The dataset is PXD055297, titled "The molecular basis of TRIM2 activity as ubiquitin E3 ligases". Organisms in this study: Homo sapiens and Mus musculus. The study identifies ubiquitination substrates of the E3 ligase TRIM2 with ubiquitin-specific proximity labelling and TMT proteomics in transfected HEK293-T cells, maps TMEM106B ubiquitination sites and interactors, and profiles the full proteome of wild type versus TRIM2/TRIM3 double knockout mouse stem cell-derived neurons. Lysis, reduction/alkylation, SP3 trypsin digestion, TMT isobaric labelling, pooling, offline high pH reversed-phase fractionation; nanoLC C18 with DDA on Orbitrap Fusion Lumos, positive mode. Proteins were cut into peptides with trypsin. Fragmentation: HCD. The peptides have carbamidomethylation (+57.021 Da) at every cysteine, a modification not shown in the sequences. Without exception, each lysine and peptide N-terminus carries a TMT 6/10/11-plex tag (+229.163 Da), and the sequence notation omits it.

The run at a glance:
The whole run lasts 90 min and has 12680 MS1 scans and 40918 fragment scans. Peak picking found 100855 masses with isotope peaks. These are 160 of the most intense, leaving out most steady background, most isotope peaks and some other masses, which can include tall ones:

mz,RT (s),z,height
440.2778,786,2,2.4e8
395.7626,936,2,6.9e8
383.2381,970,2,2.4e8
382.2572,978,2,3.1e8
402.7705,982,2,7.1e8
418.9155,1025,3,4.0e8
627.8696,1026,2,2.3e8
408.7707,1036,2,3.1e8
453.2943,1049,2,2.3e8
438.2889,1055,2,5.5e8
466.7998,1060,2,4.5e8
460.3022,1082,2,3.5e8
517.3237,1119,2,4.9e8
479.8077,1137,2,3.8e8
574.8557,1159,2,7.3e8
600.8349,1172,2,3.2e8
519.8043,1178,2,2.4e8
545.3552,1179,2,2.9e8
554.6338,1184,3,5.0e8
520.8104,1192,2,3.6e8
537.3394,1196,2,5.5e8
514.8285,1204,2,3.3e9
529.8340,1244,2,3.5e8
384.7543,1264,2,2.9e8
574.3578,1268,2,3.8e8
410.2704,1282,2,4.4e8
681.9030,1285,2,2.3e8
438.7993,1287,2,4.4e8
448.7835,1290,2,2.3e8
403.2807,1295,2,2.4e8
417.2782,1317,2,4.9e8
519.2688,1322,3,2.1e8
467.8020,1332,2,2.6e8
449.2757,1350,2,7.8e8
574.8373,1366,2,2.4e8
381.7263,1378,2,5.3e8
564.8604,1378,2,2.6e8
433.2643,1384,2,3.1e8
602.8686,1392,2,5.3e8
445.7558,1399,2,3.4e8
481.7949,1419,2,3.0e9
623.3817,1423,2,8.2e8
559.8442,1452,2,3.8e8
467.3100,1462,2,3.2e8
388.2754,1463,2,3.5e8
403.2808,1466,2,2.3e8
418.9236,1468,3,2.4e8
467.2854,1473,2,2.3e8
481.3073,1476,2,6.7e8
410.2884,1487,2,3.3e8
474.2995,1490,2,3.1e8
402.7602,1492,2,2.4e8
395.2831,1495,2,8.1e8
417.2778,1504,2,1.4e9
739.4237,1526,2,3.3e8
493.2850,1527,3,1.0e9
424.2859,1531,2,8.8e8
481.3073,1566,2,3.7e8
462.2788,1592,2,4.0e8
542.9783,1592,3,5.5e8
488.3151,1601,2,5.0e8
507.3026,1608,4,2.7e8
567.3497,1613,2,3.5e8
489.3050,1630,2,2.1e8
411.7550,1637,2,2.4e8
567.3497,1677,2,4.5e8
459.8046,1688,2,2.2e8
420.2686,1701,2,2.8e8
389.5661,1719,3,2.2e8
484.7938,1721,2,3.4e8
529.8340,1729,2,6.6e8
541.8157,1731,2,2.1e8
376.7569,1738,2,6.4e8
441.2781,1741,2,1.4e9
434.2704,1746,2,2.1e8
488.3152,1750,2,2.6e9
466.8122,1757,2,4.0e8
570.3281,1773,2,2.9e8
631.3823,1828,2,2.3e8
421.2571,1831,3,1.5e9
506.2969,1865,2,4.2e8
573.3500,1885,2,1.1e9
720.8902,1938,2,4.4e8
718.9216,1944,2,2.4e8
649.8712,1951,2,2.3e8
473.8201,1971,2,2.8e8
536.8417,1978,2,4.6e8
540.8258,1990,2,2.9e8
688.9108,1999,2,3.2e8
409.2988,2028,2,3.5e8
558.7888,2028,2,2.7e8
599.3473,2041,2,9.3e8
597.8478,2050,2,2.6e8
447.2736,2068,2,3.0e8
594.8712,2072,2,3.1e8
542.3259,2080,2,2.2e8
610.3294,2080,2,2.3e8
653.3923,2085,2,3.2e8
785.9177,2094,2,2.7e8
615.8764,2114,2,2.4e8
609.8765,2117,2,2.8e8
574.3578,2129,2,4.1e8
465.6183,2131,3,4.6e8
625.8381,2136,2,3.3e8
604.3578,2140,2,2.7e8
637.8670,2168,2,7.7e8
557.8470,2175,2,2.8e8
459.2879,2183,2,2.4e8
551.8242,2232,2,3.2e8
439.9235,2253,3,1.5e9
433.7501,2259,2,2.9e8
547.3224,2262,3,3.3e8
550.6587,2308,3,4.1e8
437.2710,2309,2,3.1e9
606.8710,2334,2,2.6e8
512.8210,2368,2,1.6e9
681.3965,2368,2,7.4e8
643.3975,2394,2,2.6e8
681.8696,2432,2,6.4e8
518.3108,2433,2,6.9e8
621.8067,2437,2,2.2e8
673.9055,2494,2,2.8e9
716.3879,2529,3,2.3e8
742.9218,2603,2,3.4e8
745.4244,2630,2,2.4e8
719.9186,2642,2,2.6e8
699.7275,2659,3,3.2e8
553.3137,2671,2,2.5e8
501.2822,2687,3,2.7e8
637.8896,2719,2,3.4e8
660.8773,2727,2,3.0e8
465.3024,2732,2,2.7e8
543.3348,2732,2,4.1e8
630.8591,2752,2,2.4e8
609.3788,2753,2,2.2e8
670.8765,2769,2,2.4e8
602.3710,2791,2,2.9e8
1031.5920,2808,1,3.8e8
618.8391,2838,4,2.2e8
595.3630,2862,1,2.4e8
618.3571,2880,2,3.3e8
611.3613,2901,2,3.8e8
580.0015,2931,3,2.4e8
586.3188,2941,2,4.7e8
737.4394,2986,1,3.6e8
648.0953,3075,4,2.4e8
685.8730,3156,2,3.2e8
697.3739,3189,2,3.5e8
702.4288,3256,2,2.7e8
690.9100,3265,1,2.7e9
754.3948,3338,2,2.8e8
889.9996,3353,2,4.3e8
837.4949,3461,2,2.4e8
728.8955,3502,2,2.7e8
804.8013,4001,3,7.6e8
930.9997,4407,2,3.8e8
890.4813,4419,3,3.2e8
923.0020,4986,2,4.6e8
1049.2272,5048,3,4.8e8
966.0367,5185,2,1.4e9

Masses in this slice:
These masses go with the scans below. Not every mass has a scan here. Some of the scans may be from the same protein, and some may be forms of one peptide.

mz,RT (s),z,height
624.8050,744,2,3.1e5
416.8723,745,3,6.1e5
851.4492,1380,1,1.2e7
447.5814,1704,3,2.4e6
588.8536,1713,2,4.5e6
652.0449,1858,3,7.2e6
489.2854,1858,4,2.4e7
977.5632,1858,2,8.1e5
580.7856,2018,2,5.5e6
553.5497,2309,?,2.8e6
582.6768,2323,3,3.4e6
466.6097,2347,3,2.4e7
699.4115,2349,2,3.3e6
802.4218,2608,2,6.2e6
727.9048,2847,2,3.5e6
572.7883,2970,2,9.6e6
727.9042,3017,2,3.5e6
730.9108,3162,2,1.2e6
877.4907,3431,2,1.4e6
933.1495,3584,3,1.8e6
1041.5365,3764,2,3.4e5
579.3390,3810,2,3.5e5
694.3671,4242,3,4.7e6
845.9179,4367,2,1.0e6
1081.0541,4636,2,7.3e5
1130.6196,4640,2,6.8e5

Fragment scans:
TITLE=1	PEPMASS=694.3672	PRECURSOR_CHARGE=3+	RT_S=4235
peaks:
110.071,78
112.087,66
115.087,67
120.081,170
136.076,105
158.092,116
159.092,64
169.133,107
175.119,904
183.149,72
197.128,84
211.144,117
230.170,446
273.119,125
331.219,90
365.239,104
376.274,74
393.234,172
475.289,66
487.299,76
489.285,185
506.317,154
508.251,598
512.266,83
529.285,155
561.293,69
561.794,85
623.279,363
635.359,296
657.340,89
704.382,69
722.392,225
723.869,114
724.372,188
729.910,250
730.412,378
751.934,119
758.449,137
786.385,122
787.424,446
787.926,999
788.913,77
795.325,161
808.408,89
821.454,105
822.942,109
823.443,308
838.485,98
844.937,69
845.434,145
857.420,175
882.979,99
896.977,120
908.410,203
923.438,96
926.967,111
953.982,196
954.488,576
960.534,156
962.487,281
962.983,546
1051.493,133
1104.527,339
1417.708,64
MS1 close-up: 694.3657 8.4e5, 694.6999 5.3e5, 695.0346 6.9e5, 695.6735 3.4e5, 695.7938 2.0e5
Fragment ions: 175.119: y1; 508.251: y4; 623.279: y5; 795.325: y7; 908.410: y8; 1104.527: y10; 723.869: y13²⁺; 844.937: y15²⁺; 393.234: b1; 506.317: b2; 635.359: b3; 722.392: b4; 821.454: b5; 489.285: b6²⁺; 729.910: b11²⁺; 787.424: b12²⁺; 822.942: b13²⁺; 953.982: b15²⁺; 158.092: y1-NH3; 273.119: y2-NH3; 704.382: b4-H2O; 960.534: b6-NH3; 365.239: a1; 169.133: PV-CO internal; 197.128: PV internal; 112.087: imm R-NH3; 120.081: imm F; 136.076: imm Y; 230.170: cleaved tag; 724.372: y13²⁺ iso1; 730.412: b11²⁺ iso1
Peptide call: YLESVRPVLGDDAFDR
Confidence: 0.99
Runners-up: none in contention

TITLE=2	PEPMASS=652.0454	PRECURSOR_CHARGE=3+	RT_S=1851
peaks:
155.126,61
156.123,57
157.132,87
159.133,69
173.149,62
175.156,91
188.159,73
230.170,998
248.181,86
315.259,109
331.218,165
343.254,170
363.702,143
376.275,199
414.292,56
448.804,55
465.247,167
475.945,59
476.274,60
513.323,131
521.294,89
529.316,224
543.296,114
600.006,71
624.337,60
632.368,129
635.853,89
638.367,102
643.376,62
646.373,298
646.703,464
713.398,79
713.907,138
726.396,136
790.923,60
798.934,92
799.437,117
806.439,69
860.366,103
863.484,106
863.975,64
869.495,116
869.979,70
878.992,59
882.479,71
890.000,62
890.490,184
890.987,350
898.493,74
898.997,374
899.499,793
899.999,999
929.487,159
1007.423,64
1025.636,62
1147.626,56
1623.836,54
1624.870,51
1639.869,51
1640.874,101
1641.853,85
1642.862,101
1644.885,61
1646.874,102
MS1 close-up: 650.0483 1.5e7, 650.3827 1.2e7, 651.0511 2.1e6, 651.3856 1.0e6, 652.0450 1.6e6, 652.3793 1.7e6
Fragment ions: 376.275: y1; 448.804: y3²⁺; 1025.636: y4; 513.323: y4²⁺; 475.945: y7³⁺; 806.439: y9²⁺; 343.254: b1; 414.292: b2; 529.316: b3; 929.487: b6; 465.247: b6²⁺; 315.259: a1; 646.373: p-NH3³⁺; 230.170: cleaved tag; 646.703: p-NH3³⁺ iso1
Peptide call: IADREDEYKK
Confidence: 0.99
Runners-up: none in contention

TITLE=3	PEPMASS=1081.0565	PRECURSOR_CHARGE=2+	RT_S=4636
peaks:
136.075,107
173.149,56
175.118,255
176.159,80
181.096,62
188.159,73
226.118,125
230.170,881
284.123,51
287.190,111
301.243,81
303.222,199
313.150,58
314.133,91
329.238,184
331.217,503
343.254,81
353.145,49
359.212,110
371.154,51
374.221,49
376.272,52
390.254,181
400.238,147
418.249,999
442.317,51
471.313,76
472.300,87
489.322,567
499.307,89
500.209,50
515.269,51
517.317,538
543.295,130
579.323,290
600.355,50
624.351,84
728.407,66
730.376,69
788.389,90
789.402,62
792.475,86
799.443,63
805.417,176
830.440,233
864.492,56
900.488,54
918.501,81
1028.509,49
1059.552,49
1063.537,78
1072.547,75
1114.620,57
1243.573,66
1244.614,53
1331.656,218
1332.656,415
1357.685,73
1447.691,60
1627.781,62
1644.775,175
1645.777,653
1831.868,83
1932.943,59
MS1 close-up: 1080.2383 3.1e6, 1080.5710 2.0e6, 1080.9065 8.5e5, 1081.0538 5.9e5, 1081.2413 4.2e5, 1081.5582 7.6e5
Fragment ions: 175.118: y1; 579.323: y5; 805.417: y7; 918.501: y8; 1331.656: y11; 1644.775: y14; 331.217: b1; 418.249: b2; 517.317: b3; 830.440: b6; 788.389: y7-NH3; 900.488: y8-H2O; 400.238: b2-H2O; 499.307: b3-H2O; 303.222: a1; 390.254: a2; 489.322: a3; 284.123: PEG internal; 314.133: PTD internal; 371.154: PEGS internal; 136.075: imm Y; 230.170: cleaved tag
Peptide call: TSVPTDYSYLPEGSFIR
Confidence: 0.99
Runners-up: none in contention

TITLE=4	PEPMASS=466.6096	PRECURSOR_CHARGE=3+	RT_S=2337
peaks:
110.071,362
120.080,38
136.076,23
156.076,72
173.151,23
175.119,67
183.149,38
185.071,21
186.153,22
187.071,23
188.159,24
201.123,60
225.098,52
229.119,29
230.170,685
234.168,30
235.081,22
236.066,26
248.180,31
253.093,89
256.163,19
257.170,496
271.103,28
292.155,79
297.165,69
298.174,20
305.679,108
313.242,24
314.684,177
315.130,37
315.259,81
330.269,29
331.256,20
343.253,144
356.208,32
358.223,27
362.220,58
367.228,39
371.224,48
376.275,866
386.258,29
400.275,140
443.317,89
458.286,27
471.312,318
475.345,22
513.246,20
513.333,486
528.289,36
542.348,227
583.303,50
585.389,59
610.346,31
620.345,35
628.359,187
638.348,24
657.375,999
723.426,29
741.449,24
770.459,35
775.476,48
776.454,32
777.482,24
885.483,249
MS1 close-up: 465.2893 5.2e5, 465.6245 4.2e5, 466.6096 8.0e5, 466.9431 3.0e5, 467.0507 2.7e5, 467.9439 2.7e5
Fragment ions: 376.275: y1; 513.333: y2; 257.170: y2²⁺; 628.359: y3; 314.684: y3²⁺; 741.449: y4; 371.224: y4²⁺; 528.289: y8²⁺; 343.253: b1; 400.275: b2; 471.312: b3; 542.348: b4; 657.375: b5; 770.459: b6; 885.483: b7; 610.346: y3-H2O; 305.679: y3-H2O²⁺; 362.220: y4-H2O²⁺; 315.259: a1; 443.317: a3; 187.071: AD internal; 201.123: DI-CO internal; 225.098: DH-CO internal; 229.119: DI internal; 253.093: DH internal; 315.130: GAAD internal; 110.071: imm H; 230.170: cleaved tag
Peptide call: LGAADIDHK
Confidence: 0.99
Runners-up: none in contention

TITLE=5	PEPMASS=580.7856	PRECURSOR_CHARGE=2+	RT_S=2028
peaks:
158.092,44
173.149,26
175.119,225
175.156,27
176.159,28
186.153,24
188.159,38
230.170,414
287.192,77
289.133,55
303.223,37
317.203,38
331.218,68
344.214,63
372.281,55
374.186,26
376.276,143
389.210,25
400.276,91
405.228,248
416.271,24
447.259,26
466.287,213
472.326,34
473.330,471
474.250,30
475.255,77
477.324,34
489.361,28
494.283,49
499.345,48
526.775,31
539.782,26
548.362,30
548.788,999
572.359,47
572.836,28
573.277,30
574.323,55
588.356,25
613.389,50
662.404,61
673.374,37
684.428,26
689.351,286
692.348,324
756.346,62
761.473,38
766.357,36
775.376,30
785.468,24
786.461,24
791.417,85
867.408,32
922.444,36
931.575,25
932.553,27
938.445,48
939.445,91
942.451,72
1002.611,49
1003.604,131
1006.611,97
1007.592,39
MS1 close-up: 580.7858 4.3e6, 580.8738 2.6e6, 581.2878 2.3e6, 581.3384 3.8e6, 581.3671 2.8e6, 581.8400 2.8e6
Fragment ions: 175.119: y1; 405.228: y3; 331.218: b1; 494.283: b2; 756.346: b4; 158.092: y1-NH3; 289.133: y2-NH3; 766.357: y6-CH4SO; 692.348: b4-CH4SO; 791.417: b5-CH4SO; 303.223: a1; 466.287: a2; 548.788: p-CH4SO²⁺; 230.170: cleaved tag
Peptide call: TYM(+15.99)DVMR
Confidence: 0.90
Runners-up: none in contention

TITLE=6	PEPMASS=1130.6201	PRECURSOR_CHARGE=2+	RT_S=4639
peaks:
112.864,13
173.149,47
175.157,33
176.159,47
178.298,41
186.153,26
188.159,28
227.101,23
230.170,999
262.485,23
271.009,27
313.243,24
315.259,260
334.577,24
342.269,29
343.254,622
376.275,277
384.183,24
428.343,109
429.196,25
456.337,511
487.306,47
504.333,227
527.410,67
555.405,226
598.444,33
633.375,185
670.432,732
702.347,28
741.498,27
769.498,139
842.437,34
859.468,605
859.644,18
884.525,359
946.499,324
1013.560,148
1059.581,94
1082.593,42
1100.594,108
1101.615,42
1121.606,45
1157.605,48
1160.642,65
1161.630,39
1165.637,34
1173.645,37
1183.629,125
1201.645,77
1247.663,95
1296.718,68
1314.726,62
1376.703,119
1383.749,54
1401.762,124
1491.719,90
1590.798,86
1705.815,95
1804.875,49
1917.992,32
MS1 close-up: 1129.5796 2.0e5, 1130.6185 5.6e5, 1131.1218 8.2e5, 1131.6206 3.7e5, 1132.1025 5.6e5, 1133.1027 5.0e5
Fragment ions: 376.275: y1; 504.333: y2; 633.375: y3; 859.468: y5; 946.499: y6; 1059.581: y7; 1160.642: y8; 1247.663: y9; 1376.703: y10; 1491.719: y11; 1590.798: y12; 1705.815: y13; 1804.875: y14; 1917.992: y15; 343.254: b1; 456.337: b2; 555.405: b3; 670.432: b4; 769.498: b5; 884.525: b6; 1013.560: b7; 1100.594: b8; 1201.645: b9; 1314.726: b10; 1401.762: b11; 487.306: y2-NH3; 842.437: y5-NH3; 1082.593: b8-H2O; 1183.629: b9-H2O; 1296.718: b10-H2O; 1383.749: b11-H2O; 315.259: a1; 428.343: a2; 527.410: a3; 1173.645: a9; 1121.606: p-H2O²⁺; 227.101: PE internal; 429.196: VDVD internal; 230.170: cleaved tag
Peptide call: LLVDVDESTLSPEEQK
Confidence: 0.99
Runners-up: none in contention

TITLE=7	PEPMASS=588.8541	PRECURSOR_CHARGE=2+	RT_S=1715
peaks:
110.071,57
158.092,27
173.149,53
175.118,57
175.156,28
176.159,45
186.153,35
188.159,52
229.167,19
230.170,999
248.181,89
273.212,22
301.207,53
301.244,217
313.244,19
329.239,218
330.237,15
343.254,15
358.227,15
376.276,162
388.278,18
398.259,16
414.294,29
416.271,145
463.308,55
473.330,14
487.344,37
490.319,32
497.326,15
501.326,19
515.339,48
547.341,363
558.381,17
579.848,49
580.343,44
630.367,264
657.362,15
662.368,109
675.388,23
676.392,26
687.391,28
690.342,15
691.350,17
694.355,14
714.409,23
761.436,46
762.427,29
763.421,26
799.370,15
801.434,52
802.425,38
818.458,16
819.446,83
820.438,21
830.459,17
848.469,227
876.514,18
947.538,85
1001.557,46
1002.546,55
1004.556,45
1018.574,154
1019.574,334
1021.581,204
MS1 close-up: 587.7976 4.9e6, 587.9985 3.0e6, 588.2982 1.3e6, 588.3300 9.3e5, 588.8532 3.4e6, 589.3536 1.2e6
Fragment ions: 376.276: y1; 490.319: y2; 547.341: y3; 662.368: y4; 761.436: y5; 848.469: y6; 329.239: b1; 416.271: b2; 515.339: b3; 630.367: b4; 687.391: b5; 801.434: b6; 830.459: y6-H2O; 398.259: b2-H2O; 497.326: b3-H2O; 301.244: a1; 388.278: a2; 487.344: a3; 579.848: p-H2O²⁺; 580.343: p-NH3²⁺; 230.170: cleaved tag
Peptide call: VSVDGNK
Confidence: 0.99
Runners-up: none in contention

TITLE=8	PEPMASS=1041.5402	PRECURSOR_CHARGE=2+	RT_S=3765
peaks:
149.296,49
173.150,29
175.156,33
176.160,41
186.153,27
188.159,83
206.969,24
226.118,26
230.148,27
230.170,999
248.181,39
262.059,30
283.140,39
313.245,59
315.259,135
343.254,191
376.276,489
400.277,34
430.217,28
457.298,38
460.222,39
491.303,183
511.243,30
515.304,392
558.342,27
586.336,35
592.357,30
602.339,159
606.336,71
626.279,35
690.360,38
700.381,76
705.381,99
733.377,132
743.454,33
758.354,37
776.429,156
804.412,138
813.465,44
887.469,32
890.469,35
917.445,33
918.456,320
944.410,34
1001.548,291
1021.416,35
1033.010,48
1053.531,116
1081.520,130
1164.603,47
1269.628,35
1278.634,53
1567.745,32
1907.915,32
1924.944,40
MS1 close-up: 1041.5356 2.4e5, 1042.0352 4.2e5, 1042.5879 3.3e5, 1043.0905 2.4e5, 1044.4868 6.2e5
Fragment ions: 376.276: y1; 491.303: y2; 606.336: y3; 776.429: y5; 1001.548: y7; 1164.603: y8; 343.254: b1; 400.277: b2; 515.304: b3; 602.339: b4; 733.377: b5; 804.412: b6; 918.456: b7; 1081.520: b8; 887.469: y6-NH3; 315.259: a1; 705.381: a5; 1053.531: a8; 1033.010: p-NH3²⁺; 226.118: PQ internal; 283.140: PQG internal; 626.279: PQGLDD internal; 230.170: cleaved tag
Peptide call: LGDSMANYPQGLDDK
Confidence: 0.90
Runners-up: none in contention

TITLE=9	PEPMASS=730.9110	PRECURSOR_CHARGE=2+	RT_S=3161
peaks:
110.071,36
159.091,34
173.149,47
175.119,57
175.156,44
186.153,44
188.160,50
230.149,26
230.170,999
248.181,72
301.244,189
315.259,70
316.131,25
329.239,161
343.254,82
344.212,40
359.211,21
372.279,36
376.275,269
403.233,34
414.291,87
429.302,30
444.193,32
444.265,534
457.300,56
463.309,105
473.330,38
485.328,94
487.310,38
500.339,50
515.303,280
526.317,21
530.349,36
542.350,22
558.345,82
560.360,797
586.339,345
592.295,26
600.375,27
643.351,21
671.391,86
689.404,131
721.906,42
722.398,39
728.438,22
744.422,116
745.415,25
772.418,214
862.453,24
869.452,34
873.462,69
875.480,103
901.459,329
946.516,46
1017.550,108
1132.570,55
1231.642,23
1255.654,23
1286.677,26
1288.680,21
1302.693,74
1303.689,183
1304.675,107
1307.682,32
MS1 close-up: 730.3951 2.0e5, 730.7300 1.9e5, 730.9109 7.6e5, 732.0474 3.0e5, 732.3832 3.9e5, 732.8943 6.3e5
Fragment ions: 376.275: y1; 463.309: y2; 560.360: y3; 689.404: y4; 875.480: y5; 946.516: y6; 1017.550: y7; 329.239: b1; 444.265: b2; 515.303: b3; 586.339: b4; 772.418: b5; 901.459: b6; 542.350: y3-H2O; 671.391: y4-H2O; 301.244: a1; 487.310: a3; 558.345: a4; 744.422: a5; 873.462: a6; 721.906: p-H2O²⁺; 722.398: p-NH3²⁺; 316.131: WE internal; 159.091: imm W; 230.170: cleaved tag
Peptide call: VDAAWEPSK
Confidence: 0.99
Runners-up: none in contention

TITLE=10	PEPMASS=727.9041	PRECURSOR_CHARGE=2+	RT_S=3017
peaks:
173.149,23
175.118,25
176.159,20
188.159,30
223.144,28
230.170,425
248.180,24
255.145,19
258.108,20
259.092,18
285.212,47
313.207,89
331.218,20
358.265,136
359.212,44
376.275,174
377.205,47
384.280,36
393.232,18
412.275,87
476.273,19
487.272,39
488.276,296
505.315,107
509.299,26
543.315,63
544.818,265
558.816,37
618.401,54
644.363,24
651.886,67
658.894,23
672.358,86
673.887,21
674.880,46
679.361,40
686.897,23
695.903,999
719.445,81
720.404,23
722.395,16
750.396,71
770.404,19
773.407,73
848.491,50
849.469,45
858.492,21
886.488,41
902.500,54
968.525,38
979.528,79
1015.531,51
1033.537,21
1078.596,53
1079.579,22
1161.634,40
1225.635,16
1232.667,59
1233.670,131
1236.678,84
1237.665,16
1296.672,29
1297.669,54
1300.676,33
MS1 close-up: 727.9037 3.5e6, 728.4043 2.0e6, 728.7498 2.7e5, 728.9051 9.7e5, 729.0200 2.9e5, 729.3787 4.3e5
Fragment ions: 376.275: y1; 505.315: y2; 618.401: y3; 719.445: y4; 848.491: y5; 979.528: y6; 1078.596: y7; 377.205: b1; 476.273: b2; 358.265: y1-H2O; 412.275: b2-CH4SO; 543.315: b3-CH4SO; 672.358: b4-CH4SO; 773.407: b5-CH4SO; 886.488: b6-CH4SO; 1015.531: b7-CH4SO; 695.903: p-CH4SO²⁺; 230.170: cleaved tag
Peptide call: M(+15.99)VMETIEK
Confidence: 0.90
Runners-up: none in contention

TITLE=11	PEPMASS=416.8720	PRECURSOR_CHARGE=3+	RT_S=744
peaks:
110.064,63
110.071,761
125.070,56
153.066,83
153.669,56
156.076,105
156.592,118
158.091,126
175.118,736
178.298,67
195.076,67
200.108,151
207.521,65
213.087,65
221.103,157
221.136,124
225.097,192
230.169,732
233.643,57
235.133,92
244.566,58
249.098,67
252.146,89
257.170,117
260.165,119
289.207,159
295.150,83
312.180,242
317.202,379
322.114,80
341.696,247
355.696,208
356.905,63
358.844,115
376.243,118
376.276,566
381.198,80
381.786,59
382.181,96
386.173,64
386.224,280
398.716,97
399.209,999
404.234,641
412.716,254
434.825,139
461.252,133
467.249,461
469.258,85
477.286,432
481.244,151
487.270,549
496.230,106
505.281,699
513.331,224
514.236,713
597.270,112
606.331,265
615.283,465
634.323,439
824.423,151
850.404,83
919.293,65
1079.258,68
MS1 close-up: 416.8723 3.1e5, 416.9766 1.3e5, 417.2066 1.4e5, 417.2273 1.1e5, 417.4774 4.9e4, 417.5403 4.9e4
Fragment ions: 175.118: y1; 312.180: y2; 156.592: y2²⁺; 399.209: y3; 200.108: y3²⁺; 514.236: y4; 615.283: y5; 317.202: b1; 404.234: b2; 505.281: b3; 634.323: b4; 850.404: b6; 158.091: y1-NH3; 295.150: y2-NH3; 381.198: y3-H2O; 382.181: y3-NH3; 496.230: y4-H2O; 597.270: y5-H2O; 386.224: b2-H2O; 487.270: b3-H2O; 289.207: a1; 376.243: a2; 477.286: a3; 606.331: a4; 225.097: SH internal; 110.071: imm H; 230.169: cleaved tag
Peptide call: SSTETDSHR
Confidence: 0.99
Runners-up: none in contention

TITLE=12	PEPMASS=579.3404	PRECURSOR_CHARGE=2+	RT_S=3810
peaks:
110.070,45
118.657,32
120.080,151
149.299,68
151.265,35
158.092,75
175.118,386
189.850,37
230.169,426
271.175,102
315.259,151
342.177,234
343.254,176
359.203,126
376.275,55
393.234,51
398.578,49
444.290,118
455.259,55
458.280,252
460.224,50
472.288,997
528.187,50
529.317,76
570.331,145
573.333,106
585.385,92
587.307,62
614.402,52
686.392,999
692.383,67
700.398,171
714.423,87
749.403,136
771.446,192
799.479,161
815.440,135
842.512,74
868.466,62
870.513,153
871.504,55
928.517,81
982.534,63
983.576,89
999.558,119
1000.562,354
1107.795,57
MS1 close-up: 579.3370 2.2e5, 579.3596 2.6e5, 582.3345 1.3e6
Fragment ions: 175.118: y1; 359.203: y3; 472.288: y4; 587.307: y5; 700.398: y6; 343.254: b1; 458.280: b2; 686.392: b4; 799.479: b5; 158.092: y1-NH3; 342.177: y3-NH3; 455.259: y4-NH3; 315.259: a1; 570.331: p-H2O²⁺; 230.169: cleaved tag
Peptide call: LDLDLPSR
Confidence: 0.99
Runners-up: none in contention

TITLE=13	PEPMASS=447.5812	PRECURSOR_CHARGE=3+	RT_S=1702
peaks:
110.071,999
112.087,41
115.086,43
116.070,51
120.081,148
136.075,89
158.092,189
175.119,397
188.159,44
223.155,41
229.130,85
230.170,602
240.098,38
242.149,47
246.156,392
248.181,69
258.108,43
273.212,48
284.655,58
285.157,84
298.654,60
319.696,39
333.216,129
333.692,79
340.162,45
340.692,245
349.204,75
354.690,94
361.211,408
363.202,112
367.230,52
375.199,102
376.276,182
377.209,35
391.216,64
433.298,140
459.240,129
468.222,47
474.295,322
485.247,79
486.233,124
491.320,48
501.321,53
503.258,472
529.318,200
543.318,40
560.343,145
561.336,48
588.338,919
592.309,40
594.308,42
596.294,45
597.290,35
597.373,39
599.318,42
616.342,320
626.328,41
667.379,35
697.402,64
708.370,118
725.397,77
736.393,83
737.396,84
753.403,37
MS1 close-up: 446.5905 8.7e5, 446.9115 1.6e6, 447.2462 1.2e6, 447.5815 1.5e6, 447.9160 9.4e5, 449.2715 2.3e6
Fragment ions: 175.119: y1; 246.156: y2; 375.199: y3; 503.258: y4; 616.342: y5; 753.403: y6; 361.211: b1; 474.295: b2; 588.338: b3; 725.397: b4; 363.202: b4²⁺; 158.092: y1-NH3; 229.130: y2-NH3; 485.247: y4-H2O; 486.233: y4-NH3; 599.318: y5-NH3; 708.370: b4-NH3; 354.690: b4-NH3²⁺; 333.216: a1; 560.343: a3; 697.402: a4; 240.098: QE-H2O internal; 242.149: LQ internal; 258.108: QE internal; 110.071: imm H; 112.087: imm R-NH3; 230.170: cleaved tag
Peptide call: MINHLQEAR
Confidence: 0.99
Runners-up: none in contention

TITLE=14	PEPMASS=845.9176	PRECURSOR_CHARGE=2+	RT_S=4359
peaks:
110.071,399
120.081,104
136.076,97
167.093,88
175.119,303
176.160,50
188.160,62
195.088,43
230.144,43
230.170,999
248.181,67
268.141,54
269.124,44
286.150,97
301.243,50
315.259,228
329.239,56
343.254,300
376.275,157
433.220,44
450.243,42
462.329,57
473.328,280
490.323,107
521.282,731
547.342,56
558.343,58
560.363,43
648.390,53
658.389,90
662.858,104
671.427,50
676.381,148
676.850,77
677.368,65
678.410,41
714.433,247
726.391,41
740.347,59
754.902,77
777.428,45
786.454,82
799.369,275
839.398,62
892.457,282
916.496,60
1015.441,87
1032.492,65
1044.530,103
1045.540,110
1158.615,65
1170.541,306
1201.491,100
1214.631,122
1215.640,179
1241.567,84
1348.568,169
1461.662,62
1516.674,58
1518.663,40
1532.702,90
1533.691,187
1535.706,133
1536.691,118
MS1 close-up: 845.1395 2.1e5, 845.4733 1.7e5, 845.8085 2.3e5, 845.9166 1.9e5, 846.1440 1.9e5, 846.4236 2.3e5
Fragment ions: 175.119: y1; 450.243: y3; 521.282: y4; 799.369: y6; 1015.441: y8; 1201.491: y10; 1348.568: y11; 343.254: b1; 490.323: b2; 547.342: b3; 676.381: b4; 777.428: b5; 892.457: b6; 1170.541: b8; 1241.567: b9; 286.150: y2-NH3; 433.220: y3-NH3; 315.259: a1; 462.329: a2; 648.390: a4; 120.081: imm F; 136.076: imm Y; 230.170: cleaved tag
Peptide call: LFGETDYDAFQR
Confidence: 0.99
Runners-up: none in contention

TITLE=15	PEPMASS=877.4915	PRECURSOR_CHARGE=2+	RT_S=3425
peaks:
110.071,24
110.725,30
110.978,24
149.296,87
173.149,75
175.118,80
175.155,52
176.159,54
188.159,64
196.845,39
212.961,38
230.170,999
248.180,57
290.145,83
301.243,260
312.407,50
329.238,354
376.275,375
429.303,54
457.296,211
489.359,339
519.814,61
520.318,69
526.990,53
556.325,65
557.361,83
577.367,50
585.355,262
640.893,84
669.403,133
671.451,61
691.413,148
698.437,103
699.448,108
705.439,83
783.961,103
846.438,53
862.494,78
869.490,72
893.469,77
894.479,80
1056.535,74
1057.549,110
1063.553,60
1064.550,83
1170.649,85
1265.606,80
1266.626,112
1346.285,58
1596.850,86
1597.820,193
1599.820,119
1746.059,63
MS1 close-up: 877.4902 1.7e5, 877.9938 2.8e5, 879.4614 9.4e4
Fragment ions: 376.275: y1; 489.359: y2; 691.413: y4; 893.469: y6; 1056.535: y7; 329.238: b1; 457.296: b2; 585.355: b3; 698.437: b4; 1063.553: b7; 1265.606: b9; 301.243: a1; 429.303: a2; 557.361: a3; 230.170: cleaved tag; 894.479: y6 iso1
Peptide call: VQQIYSDSDLK
Confidence: 0.99
Runners-up: none in contention

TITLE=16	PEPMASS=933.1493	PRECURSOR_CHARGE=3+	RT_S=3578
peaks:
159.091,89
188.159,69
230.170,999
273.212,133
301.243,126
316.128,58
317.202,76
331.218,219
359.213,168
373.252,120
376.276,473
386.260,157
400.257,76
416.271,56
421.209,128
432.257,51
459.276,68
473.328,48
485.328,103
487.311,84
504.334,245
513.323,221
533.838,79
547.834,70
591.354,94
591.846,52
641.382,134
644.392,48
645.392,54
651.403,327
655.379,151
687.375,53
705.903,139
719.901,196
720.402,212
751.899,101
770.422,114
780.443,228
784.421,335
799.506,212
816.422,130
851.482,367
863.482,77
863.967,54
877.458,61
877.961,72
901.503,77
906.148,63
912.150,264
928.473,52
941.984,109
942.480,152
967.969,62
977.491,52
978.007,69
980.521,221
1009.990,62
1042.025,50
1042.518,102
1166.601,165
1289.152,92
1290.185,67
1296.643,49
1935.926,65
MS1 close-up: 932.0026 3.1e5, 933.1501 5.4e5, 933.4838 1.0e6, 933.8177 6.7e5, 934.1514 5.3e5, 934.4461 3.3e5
Fragment ions: 376.276: y1; 504.334: y2; 651.403: y3; 780.443: y4; 851.482: y5; 980.521: y6; 1166.601: y7; 967.969: y14²⁺; 359.213: b1; 432.257: b3²⁺; 687.375: b8²⁺; 751.899: b9²⁺; 816.422: b10²⁺; 487.311: y2-NH3; 799.506: b3-CH4SO; 331.218: a1; 159.091: imm W; 230.170: cleaved tag
Peptide call: EM(+15.99)KPPTSQEEWEAEFQK
Confidence: 0.99
Runners-up: none in contention

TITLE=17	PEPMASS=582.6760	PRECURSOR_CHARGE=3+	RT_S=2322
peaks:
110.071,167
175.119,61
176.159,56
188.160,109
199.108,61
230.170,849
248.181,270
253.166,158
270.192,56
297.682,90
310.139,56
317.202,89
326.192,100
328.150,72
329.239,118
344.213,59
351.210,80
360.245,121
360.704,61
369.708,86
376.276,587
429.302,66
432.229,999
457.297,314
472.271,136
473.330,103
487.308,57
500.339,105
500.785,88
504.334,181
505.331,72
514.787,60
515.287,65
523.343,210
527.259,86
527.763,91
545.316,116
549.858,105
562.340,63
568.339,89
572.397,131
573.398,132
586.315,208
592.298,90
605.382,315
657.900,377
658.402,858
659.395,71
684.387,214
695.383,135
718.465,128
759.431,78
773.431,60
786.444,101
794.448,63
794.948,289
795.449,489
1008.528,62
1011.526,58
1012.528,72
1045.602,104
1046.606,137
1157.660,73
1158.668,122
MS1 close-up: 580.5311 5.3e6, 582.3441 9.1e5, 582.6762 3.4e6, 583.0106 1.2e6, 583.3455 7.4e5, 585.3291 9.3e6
Fragment ions: 376.276: y1; 504.334: y2; 605.382: y3; 718.465: y4; 1045.602: y7; 657.900: y9²⁺; 317.202: b1; 432.229: b2; 545.316: b3; 351.210: b4²⁺; 514.787: b7²⁺; 487.308: y2-NH3; 684.387: b4-NH3; 1011.526: b7-NH3; 310.139: PTE-H2O internal; 328.150: PTE internal; 230.170: cleaved tag; 515.287: b7²⁺ iso1; 1012.528: b7-NH3 iso1; 1046.606: y7 iso1
Peptide call: SDIRPTEITQK
Confidence: 0.99
Runners-up: none in contention

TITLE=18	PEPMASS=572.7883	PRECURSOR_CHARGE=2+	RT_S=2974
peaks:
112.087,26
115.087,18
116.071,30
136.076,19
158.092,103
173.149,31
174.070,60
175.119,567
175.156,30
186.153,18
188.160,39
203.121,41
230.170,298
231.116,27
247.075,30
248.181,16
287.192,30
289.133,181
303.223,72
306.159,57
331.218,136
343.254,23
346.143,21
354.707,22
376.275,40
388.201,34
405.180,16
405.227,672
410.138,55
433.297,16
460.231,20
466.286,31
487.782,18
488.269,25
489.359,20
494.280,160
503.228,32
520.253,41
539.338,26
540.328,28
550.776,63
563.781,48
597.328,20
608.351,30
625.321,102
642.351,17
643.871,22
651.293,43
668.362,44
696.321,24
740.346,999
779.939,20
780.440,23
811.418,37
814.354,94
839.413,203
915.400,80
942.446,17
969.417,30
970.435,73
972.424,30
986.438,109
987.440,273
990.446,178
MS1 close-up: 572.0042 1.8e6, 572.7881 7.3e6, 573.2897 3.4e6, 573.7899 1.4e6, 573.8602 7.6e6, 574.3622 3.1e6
Relative to scan 5, this peptide measures about 15.99 Da lighter. Recurring here: that scan's b1, b2, y1 and y3. Shifted by that mass: scan 5's b4 to 740.346.
Fragment ions: 175.119: y1; 306.159: y2; 405.227: y3; 520.253: y4; 651.293: y5; 814.354: y6; 331.218: b1; 494.280: b2; 625.321: b3; 740.346: b4; 839.413: b5; 158.092: y1-NH3; 289.133: y2-NH3; 388.201: y3-NH3; 503.228: y4-NH3; 303.223: a1; 466.286: a2; 597.328: a3; 811.418: a5; 563.781: p-H2O²⁺; 203.121: VM-CO internal; 231.116: VM internal; 247.075: MD internal; 346.143: MDV internal; 410.138: YMD internal; 112.087: imm R-NH3; 136.076: imm Y; 230.170: cleaved tag
Peptide call: TYMDVMR
Confidence: 0.99
Runners-up: none in contention

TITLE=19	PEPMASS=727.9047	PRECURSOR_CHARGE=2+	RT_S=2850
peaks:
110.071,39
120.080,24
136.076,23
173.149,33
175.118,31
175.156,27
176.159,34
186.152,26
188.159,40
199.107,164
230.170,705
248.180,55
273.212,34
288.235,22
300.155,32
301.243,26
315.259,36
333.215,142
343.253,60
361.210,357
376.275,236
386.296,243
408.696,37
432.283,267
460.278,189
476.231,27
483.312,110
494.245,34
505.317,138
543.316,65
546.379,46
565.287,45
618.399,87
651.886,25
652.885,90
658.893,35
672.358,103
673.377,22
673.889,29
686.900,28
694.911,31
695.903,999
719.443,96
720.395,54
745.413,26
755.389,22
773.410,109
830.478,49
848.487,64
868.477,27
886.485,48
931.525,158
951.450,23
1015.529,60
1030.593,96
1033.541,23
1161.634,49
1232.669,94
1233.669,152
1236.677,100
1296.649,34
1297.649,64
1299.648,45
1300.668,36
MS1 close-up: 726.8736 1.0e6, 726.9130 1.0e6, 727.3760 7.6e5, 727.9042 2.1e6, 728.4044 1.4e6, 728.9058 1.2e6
The same precursor as scan 10, but 3 min earlier. A modification may sit on another residue here, which would move the fragments between the two sites. Recurring here: scan 10's y1, y2, y3, y4 and y5.
Fragment ions: 376.275: y1; 505.317: y2; 618.399: y3; 719.443: y4; 848.487: y5; 361.210: b1; 460.278: b2; 830.478: y5-H2O; 931.525: y6-CH4SO; 1030.593: y7-CH4SO; 543.316: b3-CH4SO; 672.358: b4-CH4SO; 773.410: b5-CH4SO; 886.485: b6-CH4SO; 1015.529: b7-CH4SO; 333.215: a1; 432.283: a2; 695.903: p-CH4SO²⁺; 230.170: cleaved tag
Peptide call: MVM(+15.99)ETIEK
Confidence: 0.99
Runners-up: none in contention

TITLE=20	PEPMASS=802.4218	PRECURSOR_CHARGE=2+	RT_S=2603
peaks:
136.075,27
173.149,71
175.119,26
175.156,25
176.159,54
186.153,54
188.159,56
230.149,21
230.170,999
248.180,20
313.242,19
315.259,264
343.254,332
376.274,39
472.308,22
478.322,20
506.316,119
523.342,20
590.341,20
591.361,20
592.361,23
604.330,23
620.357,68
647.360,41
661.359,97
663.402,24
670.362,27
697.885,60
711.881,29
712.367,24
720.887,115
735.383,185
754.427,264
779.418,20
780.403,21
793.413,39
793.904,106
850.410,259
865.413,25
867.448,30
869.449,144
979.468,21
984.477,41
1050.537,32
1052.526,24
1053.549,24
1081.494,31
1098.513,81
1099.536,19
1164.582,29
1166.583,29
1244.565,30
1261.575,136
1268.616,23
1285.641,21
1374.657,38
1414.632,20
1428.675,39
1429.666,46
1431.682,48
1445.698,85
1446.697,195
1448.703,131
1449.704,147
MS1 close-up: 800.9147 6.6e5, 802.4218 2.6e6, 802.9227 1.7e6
Fragment ions: 754.427: y4; 869.449: y5; 984.477: y6; 1098.513: y7; 1261.575: y8; 343.254: b1; 506.316: b2; 620.357: b3; 735.383: b4; 850.410: b5; 604.330: b6²⁺; 661.359: b7²⁺; 711.881: b8²⁺; 1081.494: y7-NH3; 1244.565: y8-NH3; 315.259: a1; 478.322: a2; 592.361: a3; 793.413: p-H2O²⁺; 793.904: p-NH3²⁺; 472.308: KN internal; 136.075: imm Y; 230.170: cleaved tag
Peptide call: IYNDDKNTY
Confidence: 0.99
Runners-up: none in contention

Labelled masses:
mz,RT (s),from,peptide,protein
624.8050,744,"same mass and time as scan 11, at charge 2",SSTETDSHR,Cpt1c
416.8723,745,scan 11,SSTETDSHR,Cpt1c
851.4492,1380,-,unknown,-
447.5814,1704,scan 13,MINHLQEAR,Zdhhc17
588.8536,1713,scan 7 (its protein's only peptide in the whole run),VSVDGNK,Ctps2 (rests on one peptide)
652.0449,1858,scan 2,IADREDEYKK,Sf3b1
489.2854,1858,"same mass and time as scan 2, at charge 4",IADREDEYKK,Sf3b1
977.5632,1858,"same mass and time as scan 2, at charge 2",IADREDEYKK,Sf3b1
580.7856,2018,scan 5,TYM(+15.99)DVMR,Sf3b1
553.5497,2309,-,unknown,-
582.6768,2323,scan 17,SDIRPTEITQK,Apc2
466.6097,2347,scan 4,LGAADIDHK,Sf3b1
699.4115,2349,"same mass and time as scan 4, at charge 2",LGAADIDHK,Sf3b1
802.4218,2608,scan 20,IYNDDKNTY,Sf3b1
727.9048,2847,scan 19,MVM(+15.99)ETIEK,Sf3b1
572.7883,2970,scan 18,TYMDVMR,Sf3b1
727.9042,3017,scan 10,M(+15.99)VMETIEK,Sf3b1
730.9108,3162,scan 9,VDAAWEPSK,Mib1
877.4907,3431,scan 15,VQQIYSDSDLK,Mib1
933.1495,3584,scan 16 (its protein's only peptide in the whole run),EM(+15.99)KPPTSQEEWEAEFQK,Cox15 (rests on one peptide)
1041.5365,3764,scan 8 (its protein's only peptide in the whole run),LGDSMANYPQGLDDK,Nrn1 (rests on one peptide)
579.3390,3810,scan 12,LDLDLPSR,Apc2
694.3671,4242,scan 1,YLESVRPVLGDDAFDR,Cpt1c
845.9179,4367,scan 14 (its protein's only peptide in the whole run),LFGETDYDAFQR,Prpf18 (rests on one peptide)
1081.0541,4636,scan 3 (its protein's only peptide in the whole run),TSVPTDYSYLPEGSFIR,Focad (rests on one peptide)
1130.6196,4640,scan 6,LLVDVDESTLSPEEQK,Sf3b1

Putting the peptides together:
- Scans 1 and 11: 2 peptides of Palmitoyl thioesterase CPT1C (Cpt1c, Q8BGD5). These scans cover residues 186-201 and 736-744 of its 798 residues.
- Scans 2, 4, 5, 6, 10, 18, 19 and 20: 6 peptides of Splicing factor 3B subunit 1 (Sf3b1, Q99NB9). These scans cover residues 112-121, 151-157, 478-493, 867-874, 879-887 and 1287-1295 of its 1304 residues.
- Scans 9 and 15: 2 peptides of E3 ubiquitin-protein ligase MIB1 (Mib1, Q80SY4). These scans cover residues 372-382 and 727-735 of its 1006 residues.
- Scans 12 and 17: 2 peptides of Adenomatous polyposis coli protein 2 (Apc2, Q9Z1K7). These scans cover residues 959-966 and 1627-1637 of its 2274 residues.